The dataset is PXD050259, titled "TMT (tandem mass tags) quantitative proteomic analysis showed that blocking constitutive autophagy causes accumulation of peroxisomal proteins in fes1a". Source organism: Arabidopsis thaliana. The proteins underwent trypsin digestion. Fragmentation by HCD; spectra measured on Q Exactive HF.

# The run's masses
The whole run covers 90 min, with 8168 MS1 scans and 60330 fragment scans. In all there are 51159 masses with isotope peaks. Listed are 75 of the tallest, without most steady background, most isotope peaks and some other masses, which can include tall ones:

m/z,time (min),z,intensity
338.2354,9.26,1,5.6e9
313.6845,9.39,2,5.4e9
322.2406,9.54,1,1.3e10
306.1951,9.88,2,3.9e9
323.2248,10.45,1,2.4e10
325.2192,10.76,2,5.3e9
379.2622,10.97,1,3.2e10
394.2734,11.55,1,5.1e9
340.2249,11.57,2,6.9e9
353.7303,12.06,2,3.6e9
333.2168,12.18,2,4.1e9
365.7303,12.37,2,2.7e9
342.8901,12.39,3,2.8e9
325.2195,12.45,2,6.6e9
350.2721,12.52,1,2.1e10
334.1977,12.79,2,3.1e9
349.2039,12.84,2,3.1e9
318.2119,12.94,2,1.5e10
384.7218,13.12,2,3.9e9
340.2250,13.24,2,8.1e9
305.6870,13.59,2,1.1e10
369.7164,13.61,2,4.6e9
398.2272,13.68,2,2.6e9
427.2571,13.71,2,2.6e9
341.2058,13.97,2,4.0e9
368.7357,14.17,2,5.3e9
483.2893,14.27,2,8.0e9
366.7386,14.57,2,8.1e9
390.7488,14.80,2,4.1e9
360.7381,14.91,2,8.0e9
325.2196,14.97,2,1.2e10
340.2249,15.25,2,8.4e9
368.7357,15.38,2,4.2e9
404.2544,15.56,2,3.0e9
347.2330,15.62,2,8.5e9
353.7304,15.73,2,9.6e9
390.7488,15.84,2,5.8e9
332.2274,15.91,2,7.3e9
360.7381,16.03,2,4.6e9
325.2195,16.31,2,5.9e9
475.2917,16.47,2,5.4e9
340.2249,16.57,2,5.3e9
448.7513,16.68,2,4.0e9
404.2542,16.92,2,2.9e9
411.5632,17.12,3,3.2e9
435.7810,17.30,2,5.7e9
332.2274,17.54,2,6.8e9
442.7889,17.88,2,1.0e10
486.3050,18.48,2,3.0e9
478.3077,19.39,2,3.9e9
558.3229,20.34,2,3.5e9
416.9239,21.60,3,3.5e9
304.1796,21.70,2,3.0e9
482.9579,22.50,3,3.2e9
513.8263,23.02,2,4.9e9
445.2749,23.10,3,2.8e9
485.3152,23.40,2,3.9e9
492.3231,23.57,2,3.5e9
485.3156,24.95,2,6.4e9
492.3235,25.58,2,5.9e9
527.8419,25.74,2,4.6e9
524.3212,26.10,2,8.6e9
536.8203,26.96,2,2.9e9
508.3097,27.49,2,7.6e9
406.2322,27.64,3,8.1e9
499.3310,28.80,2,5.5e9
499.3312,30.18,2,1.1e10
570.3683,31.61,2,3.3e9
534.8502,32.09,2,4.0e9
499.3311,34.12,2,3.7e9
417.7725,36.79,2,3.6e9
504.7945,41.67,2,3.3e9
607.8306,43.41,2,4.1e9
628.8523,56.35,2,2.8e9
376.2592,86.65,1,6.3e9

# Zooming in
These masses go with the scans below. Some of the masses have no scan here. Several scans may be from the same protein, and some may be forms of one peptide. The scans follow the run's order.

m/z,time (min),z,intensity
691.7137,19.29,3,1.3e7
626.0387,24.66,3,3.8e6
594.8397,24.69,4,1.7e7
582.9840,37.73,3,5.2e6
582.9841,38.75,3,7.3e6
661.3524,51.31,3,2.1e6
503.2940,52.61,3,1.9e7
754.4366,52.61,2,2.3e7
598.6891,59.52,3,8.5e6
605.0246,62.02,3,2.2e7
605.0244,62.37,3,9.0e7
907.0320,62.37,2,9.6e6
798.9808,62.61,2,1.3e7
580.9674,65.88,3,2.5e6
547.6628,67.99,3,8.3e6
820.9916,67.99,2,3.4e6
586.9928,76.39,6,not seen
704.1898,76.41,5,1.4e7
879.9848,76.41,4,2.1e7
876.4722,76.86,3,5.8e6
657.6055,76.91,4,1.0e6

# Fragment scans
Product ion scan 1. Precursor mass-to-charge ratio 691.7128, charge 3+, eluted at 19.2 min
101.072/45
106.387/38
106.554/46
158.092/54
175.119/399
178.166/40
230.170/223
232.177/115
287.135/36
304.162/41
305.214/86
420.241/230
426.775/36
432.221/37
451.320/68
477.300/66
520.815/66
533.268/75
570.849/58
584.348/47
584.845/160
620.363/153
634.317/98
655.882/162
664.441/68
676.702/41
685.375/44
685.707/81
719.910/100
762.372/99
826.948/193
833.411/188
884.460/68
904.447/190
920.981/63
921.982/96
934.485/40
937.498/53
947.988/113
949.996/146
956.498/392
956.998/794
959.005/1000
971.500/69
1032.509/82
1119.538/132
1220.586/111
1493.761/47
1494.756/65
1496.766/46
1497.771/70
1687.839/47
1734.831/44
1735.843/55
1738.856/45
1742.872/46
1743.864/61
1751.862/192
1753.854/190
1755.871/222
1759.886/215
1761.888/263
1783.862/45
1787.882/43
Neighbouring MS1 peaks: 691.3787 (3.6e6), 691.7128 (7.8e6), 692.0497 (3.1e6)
Proposed sequence: [+304.2071]-DK[+304.2071]TSQAAQTTQER picked at isotope +1
Conf.: secure
Annotated peaks: 101.072 Imm-Q | 158.092 y_1-17 | 175.119 y_1 | 287.135 y_2-17 | 304.162 y_2 | 305.214 tag ion | 420.241 b_1 | 426.775 b_2^2 | 432.221 y_3 | 477.300 b_3^2 | 520.815 b_4^2 | 533.268 y_4 | 584.845 b_5^2 | 620.363 b_6^2 | 634.317 y_5 | 655.882 b_7^2 | 685.375 parent-18^3 | 685.707 parent-17^3 | 719.910 b_8^2 | 762.372 y_6 | 826.948 y_12^2 | 833.411 y_7 | 904.447 y_8 | 1032.509 y_9 | 1119.538 y_10 | 1220.586 y_11

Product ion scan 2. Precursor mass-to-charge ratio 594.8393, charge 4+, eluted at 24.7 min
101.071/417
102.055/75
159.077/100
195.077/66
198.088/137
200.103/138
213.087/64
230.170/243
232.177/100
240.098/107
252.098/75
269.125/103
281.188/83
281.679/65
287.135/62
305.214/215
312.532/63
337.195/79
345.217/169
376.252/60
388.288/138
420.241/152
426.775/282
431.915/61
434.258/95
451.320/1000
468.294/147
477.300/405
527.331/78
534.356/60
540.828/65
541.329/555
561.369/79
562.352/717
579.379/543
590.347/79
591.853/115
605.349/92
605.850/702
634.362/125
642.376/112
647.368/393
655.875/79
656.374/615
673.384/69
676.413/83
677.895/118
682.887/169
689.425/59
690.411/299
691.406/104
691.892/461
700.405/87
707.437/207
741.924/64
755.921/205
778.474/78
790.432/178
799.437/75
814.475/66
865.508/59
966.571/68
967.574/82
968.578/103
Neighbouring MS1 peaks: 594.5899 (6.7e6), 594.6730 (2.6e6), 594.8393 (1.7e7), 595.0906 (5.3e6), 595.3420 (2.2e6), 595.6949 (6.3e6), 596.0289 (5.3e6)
Proposed sequence: [+304.2071]-DK[+304.2071]TQETAQSAQQK[+304.2071] picked at isotope +1
Conf.: secure
Annotated peaks: 101.071 Imm-Q | 102.055 Imm-E | 159.077 internal SA | 200.103 internal AQ | 269.125 internal AQS-18 | 281.679 y_2-17^2 | 287.135 internal AQS | 305.214 tag ion | 420.241 b_1 | 426.775 b_2^2 | 451.320 y_1 | 468.294 b_3-18^2 | 477.300 b_3^2 | 534.356 internal K[+304.2071]T | 541.329 b_4^2 | 561.369 y_2-18 | 562.352 y_2-17 | 579.379 y_2 | 605.850 b_5^2 | 647.368 b_6-18^2 | 656.374 b_6^2 | 682.887 b_7-18^2 | 689.425 y_3-18 | 690.411 y_3-17 | 691.892 b_7^2 | 707.437 y_3 | 755.921 b_8^2 | 778.474 y_4 | 790.432 b_9-18^2 | 799.437 b_9^2 | 865.508 y_5

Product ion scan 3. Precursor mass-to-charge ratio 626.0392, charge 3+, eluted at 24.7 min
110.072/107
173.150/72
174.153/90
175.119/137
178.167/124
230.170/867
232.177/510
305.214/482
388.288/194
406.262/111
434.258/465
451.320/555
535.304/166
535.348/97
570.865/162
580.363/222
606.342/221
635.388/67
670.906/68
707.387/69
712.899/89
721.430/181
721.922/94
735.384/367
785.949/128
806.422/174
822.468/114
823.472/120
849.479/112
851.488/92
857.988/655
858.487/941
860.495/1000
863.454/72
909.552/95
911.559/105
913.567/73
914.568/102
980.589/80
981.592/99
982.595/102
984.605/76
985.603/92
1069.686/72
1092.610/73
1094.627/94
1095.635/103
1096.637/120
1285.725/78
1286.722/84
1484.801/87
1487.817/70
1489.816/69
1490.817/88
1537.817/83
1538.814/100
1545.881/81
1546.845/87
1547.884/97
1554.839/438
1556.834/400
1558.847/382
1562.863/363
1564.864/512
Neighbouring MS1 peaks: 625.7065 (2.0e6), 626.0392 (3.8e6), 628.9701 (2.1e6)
Proposed sequence: [+304.2071]-ETAEAGK[+304.2071]EK[+304.2071] picked at isotope +1
Conf.: secure
Annotated peaks: 305.214 tag ion | 406.262 a_1 | 434.258 b_1 | 451.320 y_1 | 535.304 b_2 | 535.348 y_4^2 | 570.865 y_5^2 | 580.363 y_2 | 606.342 b_3 | 635.388 y_6^2 | 670.906 y_7^2 | 707.387 a_4 | 712.899 b_8^2 | 721.430 y_8^2 | 735.384 b_4 | 806.422 b_5 | 1069.686 y_4

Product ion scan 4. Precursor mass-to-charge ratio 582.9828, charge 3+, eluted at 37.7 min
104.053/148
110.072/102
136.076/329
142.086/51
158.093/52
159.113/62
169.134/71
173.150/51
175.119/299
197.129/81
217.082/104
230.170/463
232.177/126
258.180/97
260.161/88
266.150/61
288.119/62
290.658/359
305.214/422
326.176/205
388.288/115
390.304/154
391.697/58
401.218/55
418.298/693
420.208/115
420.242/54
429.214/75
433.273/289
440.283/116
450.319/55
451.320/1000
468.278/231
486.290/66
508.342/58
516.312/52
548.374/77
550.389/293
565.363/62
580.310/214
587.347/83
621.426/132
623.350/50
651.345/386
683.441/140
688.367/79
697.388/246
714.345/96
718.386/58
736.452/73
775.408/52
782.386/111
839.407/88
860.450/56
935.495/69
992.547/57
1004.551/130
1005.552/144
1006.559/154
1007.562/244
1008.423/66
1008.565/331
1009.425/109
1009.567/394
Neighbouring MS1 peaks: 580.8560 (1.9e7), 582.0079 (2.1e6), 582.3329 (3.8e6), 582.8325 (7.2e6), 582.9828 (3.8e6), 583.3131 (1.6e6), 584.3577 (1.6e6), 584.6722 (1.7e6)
Proposed sequence: [+304.2071]-QM[+15.9949]AMGATDAVK[+304.2071]
Conf.: secure
Annotated peaks: 104.053 Imm-M | 288.119 internal ATD | 305.214 tag ion | 433.273 b_1 | 451.320 y_1 | 516.312 b_2-64 | 550.389 y_2 | 580.310 b_2 | 587.347 b_3-64 | 621.426 y_3 | 623.350 a_3 | 651.345 b_3 | 718.386 b_4-64 | 736.452 y_4 | 775.408 b_5-64 | 782.386 b_4 | 839.407 b_5

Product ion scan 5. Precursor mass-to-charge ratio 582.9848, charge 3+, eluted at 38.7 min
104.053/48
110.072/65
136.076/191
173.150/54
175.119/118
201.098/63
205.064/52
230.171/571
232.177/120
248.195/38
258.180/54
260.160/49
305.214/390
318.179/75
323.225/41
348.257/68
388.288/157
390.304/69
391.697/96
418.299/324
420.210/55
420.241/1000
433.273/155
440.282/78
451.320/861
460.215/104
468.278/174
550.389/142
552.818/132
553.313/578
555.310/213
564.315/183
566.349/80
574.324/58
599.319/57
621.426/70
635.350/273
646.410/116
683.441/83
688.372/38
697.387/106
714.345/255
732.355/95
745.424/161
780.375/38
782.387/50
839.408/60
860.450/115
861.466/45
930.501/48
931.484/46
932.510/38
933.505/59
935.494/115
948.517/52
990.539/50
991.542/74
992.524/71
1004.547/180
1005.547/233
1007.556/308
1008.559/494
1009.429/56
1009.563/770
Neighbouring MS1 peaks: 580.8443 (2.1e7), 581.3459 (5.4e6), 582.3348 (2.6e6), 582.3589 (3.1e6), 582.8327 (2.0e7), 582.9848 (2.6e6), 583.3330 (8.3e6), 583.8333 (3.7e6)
The same precursor as scan 4. A modification may sit on another residue here, which would move the fragments between the two sites. The peaks in common include scan 4's b_1, b_4, b_5, y_1, y_2 and y_3.
Proposed sequence: [+304.2071]-QMAM[+15.9949]GATDAVK[+304.2071]
Conf.: secure
Annotated peaks: 104.053 Imm-M | 305.214 tag ion | 433.273 b_1 | 451.320 y_1 | 550.389 y_2 | 564.315 b_2 | 621.426 y_3 | 635.350 b_3 | 782.387 b_4 | 839.408 b_5

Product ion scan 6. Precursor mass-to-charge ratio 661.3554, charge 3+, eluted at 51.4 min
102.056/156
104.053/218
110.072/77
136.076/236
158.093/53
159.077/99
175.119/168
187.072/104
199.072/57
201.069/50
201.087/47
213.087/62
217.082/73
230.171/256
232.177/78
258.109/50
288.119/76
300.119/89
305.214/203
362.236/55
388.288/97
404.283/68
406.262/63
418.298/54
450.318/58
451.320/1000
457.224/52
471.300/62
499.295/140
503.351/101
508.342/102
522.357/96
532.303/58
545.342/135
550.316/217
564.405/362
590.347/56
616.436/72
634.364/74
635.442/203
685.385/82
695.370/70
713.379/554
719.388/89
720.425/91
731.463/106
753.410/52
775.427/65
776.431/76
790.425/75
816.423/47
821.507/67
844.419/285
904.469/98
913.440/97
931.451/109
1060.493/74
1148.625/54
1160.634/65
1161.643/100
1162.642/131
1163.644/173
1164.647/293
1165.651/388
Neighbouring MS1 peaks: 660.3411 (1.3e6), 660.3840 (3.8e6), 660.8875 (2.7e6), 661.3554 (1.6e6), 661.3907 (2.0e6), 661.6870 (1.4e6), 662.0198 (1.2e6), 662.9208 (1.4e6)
Proposed sequence: [+304.2071]-TGSYMSETGEAIK[+304.2071]
Conf.: secure
Annotated peaks: 102.056 Imm-E | 104.053 Imm-M | 136.076 Imm-Y | 159.077 internal TG | 187.072 internal GE | 199.072 internal SE-18 | 201.087 internal EA | 217.082 internal SE | 258.109 internal GEA | 288.119 internal ETG | 305.214 tag ion | 406.262 b_1 | 451.320 y_1 | 532.303 b_3-18 | 550.316 b_3 | 564.405 y_2 | 635.442 y_3 | 685.385 a_4 | 695.370 b_4-18 | 713.379 b_4 | 816.423 a_5 | 821.507 y_5 | 844.419 b_5 | 913.440 b_6-18 | 931.451 b_6 | 1060.493 b_7

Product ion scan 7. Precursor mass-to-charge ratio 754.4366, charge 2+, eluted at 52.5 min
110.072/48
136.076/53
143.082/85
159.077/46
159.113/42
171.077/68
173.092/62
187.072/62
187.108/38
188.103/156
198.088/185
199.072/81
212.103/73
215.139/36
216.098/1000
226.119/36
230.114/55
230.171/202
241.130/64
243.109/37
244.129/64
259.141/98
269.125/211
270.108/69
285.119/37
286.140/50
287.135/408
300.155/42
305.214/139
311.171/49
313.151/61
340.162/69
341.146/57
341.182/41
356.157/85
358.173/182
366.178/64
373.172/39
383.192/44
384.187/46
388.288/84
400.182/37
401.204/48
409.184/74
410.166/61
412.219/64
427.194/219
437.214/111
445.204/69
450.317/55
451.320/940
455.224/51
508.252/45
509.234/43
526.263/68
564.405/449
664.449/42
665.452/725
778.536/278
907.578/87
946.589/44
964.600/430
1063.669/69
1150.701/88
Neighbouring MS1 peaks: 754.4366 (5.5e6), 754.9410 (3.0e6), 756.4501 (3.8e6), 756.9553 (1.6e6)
Proposed sequence: NTAASVGEITLK[+304.2071]
Conf.: secure
Annotated peaks: 143.082 internal AA | 159.077 internal AS | 159.113 internal SV-28 | 173.092 internal TA | 187.072 internal GE | 187.108 internal SV | 188.103 a_2 | 198.088 b_2-18 | 199.072 b_2-17 | 212.103 internal AAS-18 | 215.139 internal IT | 216.098 b_2 | 226.119 internal TAA-18 | 230.114 internal AAS | 244.129 internal TAA | 259.141 a_3 | 269.125 b_3-18 | 270.108 b_3-17 | 286.140 internal VGE | 287.135 b_3 | 300.155 internal GEI | 305.214 tag ion | 340.162 b_4-18 | 341.146 b_4-17 | 358.173 b_4 | 373.172 internal SVGE | 401.204 internal GEIT | 427.194 b_5-18 | 445.204 b_5 | 451.320 y_1 | 526.263 b_6-18 | 564.405 y_2 | 665.452 y_3 | 778.536 y_4 | 907.578 y_5 | 946.589 y_6-18 | 964.600 y_6 | 1063.669 y_7 | 1150.701 y_8

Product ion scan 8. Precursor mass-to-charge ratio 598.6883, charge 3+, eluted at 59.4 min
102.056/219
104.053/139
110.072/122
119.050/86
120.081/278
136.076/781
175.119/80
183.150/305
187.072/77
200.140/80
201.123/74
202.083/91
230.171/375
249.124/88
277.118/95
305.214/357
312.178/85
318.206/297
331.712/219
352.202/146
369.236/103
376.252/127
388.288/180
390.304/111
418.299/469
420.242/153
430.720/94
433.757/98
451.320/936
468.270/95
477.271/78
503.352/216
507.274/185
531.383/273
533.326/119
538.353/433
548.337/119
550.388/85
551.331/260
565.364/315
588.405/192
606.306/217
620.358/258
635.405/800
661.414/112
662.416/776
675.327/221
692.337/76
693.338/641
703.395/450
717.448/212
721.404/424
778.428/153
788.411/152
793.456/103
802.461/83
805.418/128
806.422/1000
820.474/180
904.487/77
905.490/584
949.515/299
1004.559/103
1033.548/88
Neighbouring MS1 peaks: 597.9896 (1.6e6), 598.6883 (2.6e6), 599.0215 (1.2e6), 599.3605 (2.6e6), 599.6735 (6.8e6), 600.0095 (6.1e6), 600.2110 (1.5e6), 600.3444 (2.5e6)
Proposed sequence: [+304.2071]-DSLTVEPLPSK[+304.2071]
Conf.: secure
Annotated peaks: 102.056 Imm-E | 305.214 tag ion | 318.206 y_3^2 | 420.242 b_1 | 451.320 y_1 | 507.274 b_2 | 538.353 y_2 | 620.358 b_3 | 635.405 y_3 | 703.395 b_4-18 | 721.404 b_4 | 802.461 b_5-18 | 820.474 b_5 | 949.515 b_6

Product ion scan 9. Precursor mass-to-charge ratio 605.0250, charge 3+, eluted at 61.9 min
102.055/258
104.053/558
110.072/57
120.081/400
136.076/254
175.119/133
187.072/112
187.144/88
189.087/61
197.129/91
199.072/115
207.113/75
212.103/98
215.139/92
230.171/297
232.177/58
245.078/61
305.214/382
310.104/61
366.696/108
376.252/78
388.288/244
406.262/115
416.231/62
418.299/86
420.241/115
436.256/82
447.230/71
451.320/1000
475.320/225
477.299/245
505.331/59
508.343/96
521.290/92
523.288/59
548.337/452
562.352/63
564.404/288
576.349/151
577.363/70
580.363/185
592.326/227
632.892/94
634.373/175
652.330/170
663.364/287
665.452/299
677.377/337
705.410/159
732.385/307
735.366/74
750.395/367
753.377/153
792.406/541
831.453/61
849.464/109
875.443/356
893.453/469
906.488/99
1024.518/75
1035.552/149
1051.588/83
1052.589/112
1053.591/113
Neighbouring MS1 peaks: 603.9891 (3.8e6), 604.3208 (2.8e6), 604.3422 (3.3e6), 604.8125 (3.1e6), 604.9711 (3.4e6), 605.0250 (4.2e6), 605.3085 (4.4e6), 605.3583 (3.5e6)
Against scan 7, this peptide measures about 305.19 Da heavier. Recurring here: that scan's y_1, y_2 and y_3. Shifted by that mass: that scan's b_2 to 521.290, b_3 to 592.326, b_4 to 663.364, b_5 to 750.395.
Proposed sequence: [+304.2071]-N[+0.9840]TAASVGEITLK[+304.2071]
Conf.: secure
Annotated peaks: 102.055 Imm-E | 305.214 tag ion | 420.241 b_1 | 451.320 y_1 | 521.290 b_2 | 564.404 y_2 | 592.326 b_3 | 663.364 b_4 | 665.452 y_3 | 732.385 b_5-18 | 750.395 b_5 | 831.453 b_6-18 | 849.464 b_6 | 906.488 b_7

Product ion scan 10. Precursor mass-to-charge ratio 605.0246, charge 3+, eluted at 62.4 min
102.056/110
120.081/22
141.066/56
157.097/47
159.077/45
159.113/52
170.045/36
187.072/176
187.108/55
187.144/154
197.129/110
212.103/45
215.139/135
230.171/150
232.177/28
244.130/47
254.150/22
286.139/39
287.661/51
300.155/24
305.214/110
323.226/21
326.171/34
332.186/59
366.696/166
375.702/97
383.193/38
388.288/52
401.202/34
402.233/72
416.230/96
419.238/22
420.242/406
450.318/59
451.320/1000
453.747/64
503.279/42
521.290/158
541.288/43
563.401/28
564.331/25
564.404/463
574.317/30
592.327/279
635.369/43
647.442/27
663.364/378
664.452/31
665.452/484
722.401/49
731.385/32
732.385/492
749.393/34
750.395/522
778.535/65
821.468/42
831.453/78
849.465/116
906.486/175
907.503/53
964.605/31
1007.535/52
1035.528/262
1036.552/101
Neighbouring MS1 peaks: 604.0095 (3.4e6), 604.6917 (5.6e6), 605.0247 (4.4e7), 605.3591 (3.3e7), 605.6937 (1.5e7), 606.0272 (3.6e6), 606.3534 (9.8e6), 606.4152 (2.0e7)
The same precursor as scan 9. Shared peaks include scan 9's b_3, b_4, b_5, b_6, b_7, y_1, y_2 and y_3.
Proposed sequence: [+304.2071]-N[+0.9840]TAASVGEITLK[+304.2071]
Conf.: secure
Annotated peaks: 102.056 Imm-E | 141.066 internal AS-18 | 157.097 internal VG | 159.077 internal AS | 159.113 internal SV-28 | 187.072 internal GE | 187.108 internal SV | 187.144 internal IT-28 | 197.129 internal IT-18 | 215.139 internal IT | 244.130 internal TAA | 286.139 internal VGE | 300.155 internal GEI | 305.214 tag ion | 401.202 internal GEIT | 420.242 b_1 | 451.320 y_1 | 503.279 b_2-18 | 521.290 b_2 | 564.331 a_3 | 564.404 y_2 | 574.317 b_3-18 | 592.327 b_3 | 635.369 a_4 | 647.442 y_3-18 | 663.364 b_4 | 665.452 y_3 | 722.401 a_5 | 732.385 b_5-18 | 750.395 b_5 | 778.535 y_4 | 821.468 a_6 | 831.453 b_6-18 | 849.465 b_6 | 906.486 b_7 | 964.605 y_6 | 1007.535 a_8 | 1035.528 b_8

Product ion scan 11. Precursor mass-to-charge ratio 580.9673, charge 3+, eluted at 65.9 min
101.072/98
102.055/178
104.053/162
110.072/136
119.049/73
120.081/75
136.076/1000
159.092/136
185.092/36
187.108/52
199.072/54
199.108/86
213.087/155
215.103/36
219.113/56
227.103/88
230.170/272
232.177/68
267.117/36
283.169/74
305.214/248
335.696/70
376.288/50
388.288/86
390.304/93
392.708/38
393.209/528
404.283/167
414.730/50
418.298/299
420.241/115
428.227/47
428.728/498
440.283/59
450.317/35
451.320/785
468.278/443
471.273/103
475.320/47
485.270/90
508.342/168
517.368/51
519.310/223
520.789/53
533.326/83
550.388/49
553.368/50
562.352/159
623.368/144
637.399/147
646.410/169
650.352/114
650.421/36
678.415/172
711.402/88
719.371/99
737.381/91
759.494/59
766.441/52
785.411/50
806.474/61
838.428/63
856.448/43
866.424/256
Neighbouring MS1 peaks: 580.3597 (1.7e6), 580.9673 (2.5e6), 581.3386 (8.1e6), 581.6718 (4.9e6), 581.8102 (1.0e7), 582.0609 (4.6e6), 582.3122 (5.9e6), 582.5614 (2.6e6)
Proposed sequence: [+304.2071]-VDMSEYMEK[+304.2071] picked at isotope +1
Conf.: secure
Annotated peaks: 102.055 Imm-E | 104.053 Imm-M | 136.076 Imm-Y | 305.214 tag ion | 376.288 a_1 | 404.283 b_1 | 428.728 y_4-18^2 | 451.320 y_1 | 519.310 b_2 | 562.352 y_2-18 | 650.352 b_3 | 711.402 y_3 | 719.371 b_4-18 | 737.381 b_4 | 838.428 a_5 | 856.448 y_4-18 | 866.424 b_5

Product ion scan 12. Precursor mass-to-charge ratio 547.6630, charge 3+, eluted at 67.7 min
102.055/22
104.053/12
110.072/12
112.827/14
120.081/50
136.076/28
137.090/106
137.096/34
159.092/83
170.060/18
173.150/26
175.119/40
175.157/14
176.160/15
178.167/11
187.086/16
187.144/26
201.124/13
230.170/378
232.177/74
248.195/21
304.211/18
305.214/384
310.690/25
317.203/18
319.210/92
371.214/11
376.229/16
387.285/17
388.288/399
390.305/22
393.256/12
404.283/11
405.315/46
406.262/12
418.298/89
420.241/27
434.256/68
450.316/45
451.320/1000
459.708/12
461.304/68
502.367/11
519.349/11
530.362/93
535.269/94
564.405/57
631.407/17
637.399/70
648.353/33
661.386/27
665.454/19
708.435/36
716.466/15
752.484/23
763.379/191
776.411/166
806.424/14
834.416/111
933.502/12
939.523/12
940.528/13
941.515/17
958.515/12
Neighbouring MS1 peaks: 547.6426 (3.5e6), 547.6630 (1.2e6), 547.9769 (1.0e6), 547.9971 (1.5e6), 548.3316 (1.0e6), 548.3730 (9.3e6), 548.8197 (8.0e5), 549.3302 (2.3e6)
Proposed sequence: [+304.2071]-IENDLSTLK[+304.2071]
Conf.: secure
Annotated peaks: 102.055 Imm-E | 305.214 tag ion | 390.305 a_1 | 418.298 b_1 | 451.320 y_1 | 519.349 a_2 | 564.405 y_2 | 661.386 b_3 | 665.454 y_3 | 752.484 y_4 | 776.411 b_4 | 958.515 b_6-18
Further peaks fit a co-eluting peptide: [+304.2071]-DDIDAVAWK[+304.2071] [z=3] - 535.269 b_2 | 637.399 y_2 | 648.353 b_3 | 708.435 y_3 | 763.379 b_4 | 834.416 b_5

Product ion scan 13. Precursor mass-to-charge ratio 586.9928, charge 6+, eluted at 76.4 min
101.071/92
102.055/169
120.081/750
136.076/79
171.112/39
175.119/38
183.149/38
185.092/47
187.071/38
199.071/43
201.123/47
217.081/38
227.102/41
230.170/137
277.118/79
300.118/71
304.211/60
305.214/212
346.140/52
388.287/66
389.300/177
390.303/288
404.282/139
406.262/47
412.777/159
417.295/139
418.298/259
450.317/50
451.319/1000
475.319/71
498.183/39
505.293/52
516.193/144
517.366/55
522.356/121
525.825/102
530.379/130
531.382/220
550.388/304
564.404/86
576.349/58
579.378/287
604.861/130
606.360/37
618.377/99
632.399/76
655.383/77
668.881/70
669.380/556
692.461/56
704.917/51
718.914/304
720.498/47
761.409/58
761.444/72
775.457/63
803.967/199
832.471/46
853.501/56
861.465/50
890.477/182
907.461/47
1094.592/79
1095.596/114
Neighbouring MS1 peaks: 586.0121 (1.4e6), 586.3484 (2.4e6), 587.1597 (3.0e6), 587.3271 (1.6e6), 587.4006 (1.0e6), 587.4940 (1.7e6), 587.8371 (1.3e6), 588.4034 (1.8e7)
Proposed sequence: [+304.2071]-SK[+304.2071]PETGEVIGVFESLQPSDTDLGAK[+304.2071]
Conf.: secure
Annotated peaks: 101.071 Imm-Q | 102.055 Imm-E | 120.081 Imm-F | 171.112 internal IG | 185.092 internal PS | 187.071 internal GE | 199.071 internal ES-18 | 201.123 internal SL | 217.081 internal ES | 227.102 internal PE | 277.118 internal FE | 300.118 internal PSD | 305.214 tag ion | 412.777 b_2^2 | 451.319 y_1 | 516.193 internal PSDTD | 522.356 y_2 | 525.825 b_4^2 | 576.349 b_5^2 | 579.378 y_3 | 604.861 b_6^2 | 669.380 b_7^2 | 692.461 y_4 | 718.914 b_8^2 | 775.457 b_9^2 | 803.967 b_10^2 | 853.501 b_11^2

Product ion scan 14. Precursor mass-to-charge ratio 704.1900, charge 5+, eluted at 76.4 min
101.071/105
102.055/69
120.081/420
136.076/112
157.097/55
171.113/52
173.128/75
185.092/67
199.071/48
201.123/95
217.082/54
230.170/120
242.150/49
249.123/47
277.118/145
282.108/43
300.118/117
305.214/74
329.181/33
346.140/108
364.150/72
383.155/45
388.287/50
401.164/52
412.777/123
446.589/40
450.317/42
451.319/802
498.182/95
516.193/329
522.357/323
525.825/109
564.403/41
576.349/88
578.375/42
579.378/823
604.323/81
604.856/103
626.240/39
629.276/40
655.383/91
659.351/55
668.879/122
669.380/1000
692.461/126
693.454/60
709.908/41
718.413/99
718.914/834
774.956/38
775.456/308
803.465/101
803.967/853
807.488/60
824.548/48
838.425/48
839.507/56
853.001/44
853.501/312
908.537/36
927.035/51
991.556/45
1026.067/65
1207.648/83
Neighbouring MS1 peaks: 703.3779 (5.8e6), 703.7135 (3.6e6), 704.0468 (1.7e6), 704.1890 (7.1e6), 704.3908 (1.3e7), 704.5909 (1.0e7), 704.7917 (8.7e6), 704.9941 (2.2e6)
Same neutral mass as scan 13, in a different charge state and at about the same time. The peaks in common include scan 13's b_8^2, b_9^2, b_10^2, b_11^2, y_1, y_2, y_3 and y_4.
Proposed sequence: [+304.2071]-SK[+304.2071]PETGEVIGVFESLQPSDTDLGAK[+304.2071]
Conf.: secure
Annotated peaks: 101.071 Imm-Q | 102.055 Imm-E | 120.081 Imm-F | 157.097 internal GV | 171.113 internal IG | 173.128 internal SL-28 | 185.092 internal PS | 199.071 internal ES-18 | 201.123 internal SL | 217.082 internal ES | 242.150 internal LQ | 249.123 internal FE-28 | 277.118 internal FE | 282.108 internal PSD-18 | 300.118 internal PSD | 305.214 tag ion | 329.181 internal SLQ | 346.140 internal FES-18 | 364.150 internal FES | 401.164 internal PSDT | 412.777 b_2^2 | 451.319 y_1 | 516.193 internal PSDTD | 522.357 y_2 | 525.825 b_4^2 | 576.349 b_5^2 | 579.378 y_3 | 604.323 y_9^2 | 604.856 b_6^2 | 629.276 internal PSDTDL | 659.351 y_10-18^2 | 669.380 b_7^2 | 692.461 y_4 | 709.908 b_8-18^2 | 718.914 b_8^2 | 775.456 b_9^2 | 803.967 b_10^2 | 807.488 y_5 | 824.548 b_2 | 853.501 b_11^2 | 908.537 y_6 | 927.035 b_12^2 | 991.556 b_13^2 | 1026.067 b_14-18^2 | 1207.648 y_9

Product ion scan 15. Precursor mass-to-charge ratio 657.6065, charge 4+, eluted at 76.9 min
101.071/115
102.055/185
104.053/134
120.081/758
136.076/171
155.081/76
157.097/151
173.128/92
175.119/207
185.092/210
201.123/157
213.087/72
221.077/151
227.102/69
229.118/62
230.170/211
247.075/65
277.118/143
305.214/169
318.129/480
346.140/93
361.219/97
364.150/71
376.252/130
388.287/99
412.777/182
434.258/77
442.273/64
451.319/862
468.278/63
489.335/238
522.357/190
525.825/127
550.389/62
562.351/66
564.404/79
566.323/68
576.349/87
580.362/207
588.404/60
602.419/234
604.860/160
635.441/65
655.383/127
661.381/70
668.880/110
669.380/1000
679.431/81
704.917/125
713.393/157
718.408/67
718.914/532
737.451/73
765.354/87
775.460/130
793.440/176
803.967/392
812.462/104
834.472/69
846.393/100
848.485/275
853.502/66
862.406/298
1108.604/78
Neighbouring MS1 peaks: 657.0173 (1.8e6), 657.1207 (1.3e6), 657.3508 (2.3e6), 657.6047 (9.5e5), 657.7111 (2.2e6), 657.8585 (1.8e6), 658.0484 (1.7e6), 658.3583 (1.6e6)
Relative to scan 13, this peptide measures about 889.52 Da lighter. Recurring here: scan 13's b_4^2, b_5^2, b_6^2, b_7^2, b_8^2, b_9^2, b_10^2 and b_11^2.
Proposed sequence: [+304.2071]-SK[+304.2071]PETGEVIGVFESLQPSD
Conf.: secure
Annotated peaks: 101.071 Imm-Q | 102.055 Imm-E | 120.081 Imm-F | 221.077 y_2 | 305.214 tag ion | 318.129 y_3 | 346.140 internal FES-18 | 364.150 internal FES | 412.777 b_2^2 | 525.825 b_4^2 | 576.349 b_5^2 | 604.860 b_6^2 | 669.380 b_7^2 | 718.914 b_8^2 | 775.460 b_9^2 | 803.967 b_10^2 | 853.502 b_11^2

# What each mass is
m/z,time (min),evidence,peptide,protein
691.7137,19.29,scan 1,[+304.2071]-DK[+304.2071]TSQAAQTTQER picked at isotope +1,LEA7
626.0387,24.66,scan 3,[+304.2071]-ETAEAGK[+304.2071]EK[+304.2071] picked at isotope +1,LEA7
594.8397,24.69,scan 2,[+304.2071]-DK[+304.2071]TQETAQSAQQK[+304.2071] picked at isotope +1,LEA7
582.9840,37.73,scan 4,[+304.2071]-QM[+15.9949]AMGATDAVK[+304.2071],LEA7
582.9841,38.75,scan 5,[+304.2071]-QMAM[+15.9949]GATDAVK[+304.2071],LEA7
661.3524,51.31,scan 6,[+304.2071]-TGSYMSETGEAIK[+304.2071],LEA7
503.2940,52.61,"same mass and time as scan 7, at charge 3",NTAASVGEITLK[+304.2071],PSBO2 (or a close relative)
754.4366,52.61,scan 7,NTAASVGEITLK[+304.2071],PSBO2 (or a close relative)
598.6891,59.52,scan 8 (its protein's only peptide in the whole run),[+304.2071]-DSLTVEPLPSK[+304.2071],At1g06900 (rests on one peptide)
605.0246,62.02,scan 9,[+304.2071]-N[+0.9840]TAASVGEITLK[+304.2071],PSBO2 (or a close relative)
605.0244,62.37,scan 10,[+304.2071]-N[+0.9840]TAASVGEITLK[+304.2071],PSBO2 (or a close relative)
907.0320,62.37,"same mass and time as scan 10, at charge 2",[+304.2071]-N[+0.9840]TAASVGEITLK[+304.2071],PSBO2 (or a close relative)
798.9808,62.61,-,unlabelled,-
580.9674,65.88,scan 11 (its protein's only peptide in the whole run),[+304.2071]-VDMSEYMEK[+304.2071] picked at isotope +1,CLPB4 (rests on one peptide)
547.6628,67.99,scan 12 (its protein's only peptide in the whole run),[+304.2071]-IENDLSTLK[+304.2071],CLPB4 (rests on one peptide)
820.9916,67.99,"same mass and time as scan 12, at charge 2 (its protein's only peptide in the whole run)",[+304.2071]-IENDLSTLK[+304.2071],CLPB4 (rests on one peptide)
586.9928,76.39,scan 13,[+304.2071]-SK[+304.2071]PETGEVIGVFESLQPSDTDLGAK[+304.2071],PSBO2 (or a close relative)
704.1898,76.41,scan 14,[+304.2071]-SK[+304.2071]PETGEVIGVFESLQPSDTDLGAK[+304.2071],PSBO2 (or a close relative)
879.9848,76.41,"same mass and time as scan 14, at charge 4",[+304.2071]-SK[+304.2071]PETGEVIGVFESLQPSDTDLGAK[+304.2071],PSBO2 (or a close relative)
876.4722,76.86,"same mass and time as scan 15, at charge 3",[+304.2071]-SK[+304.2071]PETGEVIGVFESLQPSD,PSBO2 (or a close relative)
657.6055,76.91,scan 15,[+304.2071]-SK[+304.2071]PETGEVIGVFESLQPSD,PSBO2 (or a close relative)

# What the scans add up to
- Scans 1, 2, 3, 4, 5 and 6: 5 peptides of Late embryogenesis abundant protein 7 (LEA7, Q96270). These scans cover residues 38-50, 60-72, 80-92, 104-112 and 126-136 of its 169 residues.
- Scans 7, 9, 10, 13, 14 and 15: 3 peptides of Oxygen-evolving enhancer protein 1-2, chloroplastic (PSBO2, Q9S841). These scans cover residues 276-287 and 291-315 of its 331 residues. Each could also come from a close relative.
- Scans 11 and 12: 2 peptides of Chaperone protein ClpB4, mitochondrial (CLPB4, Q8VYJ7). These scans cover residues 525-533 and 717-725 of its 964 residues.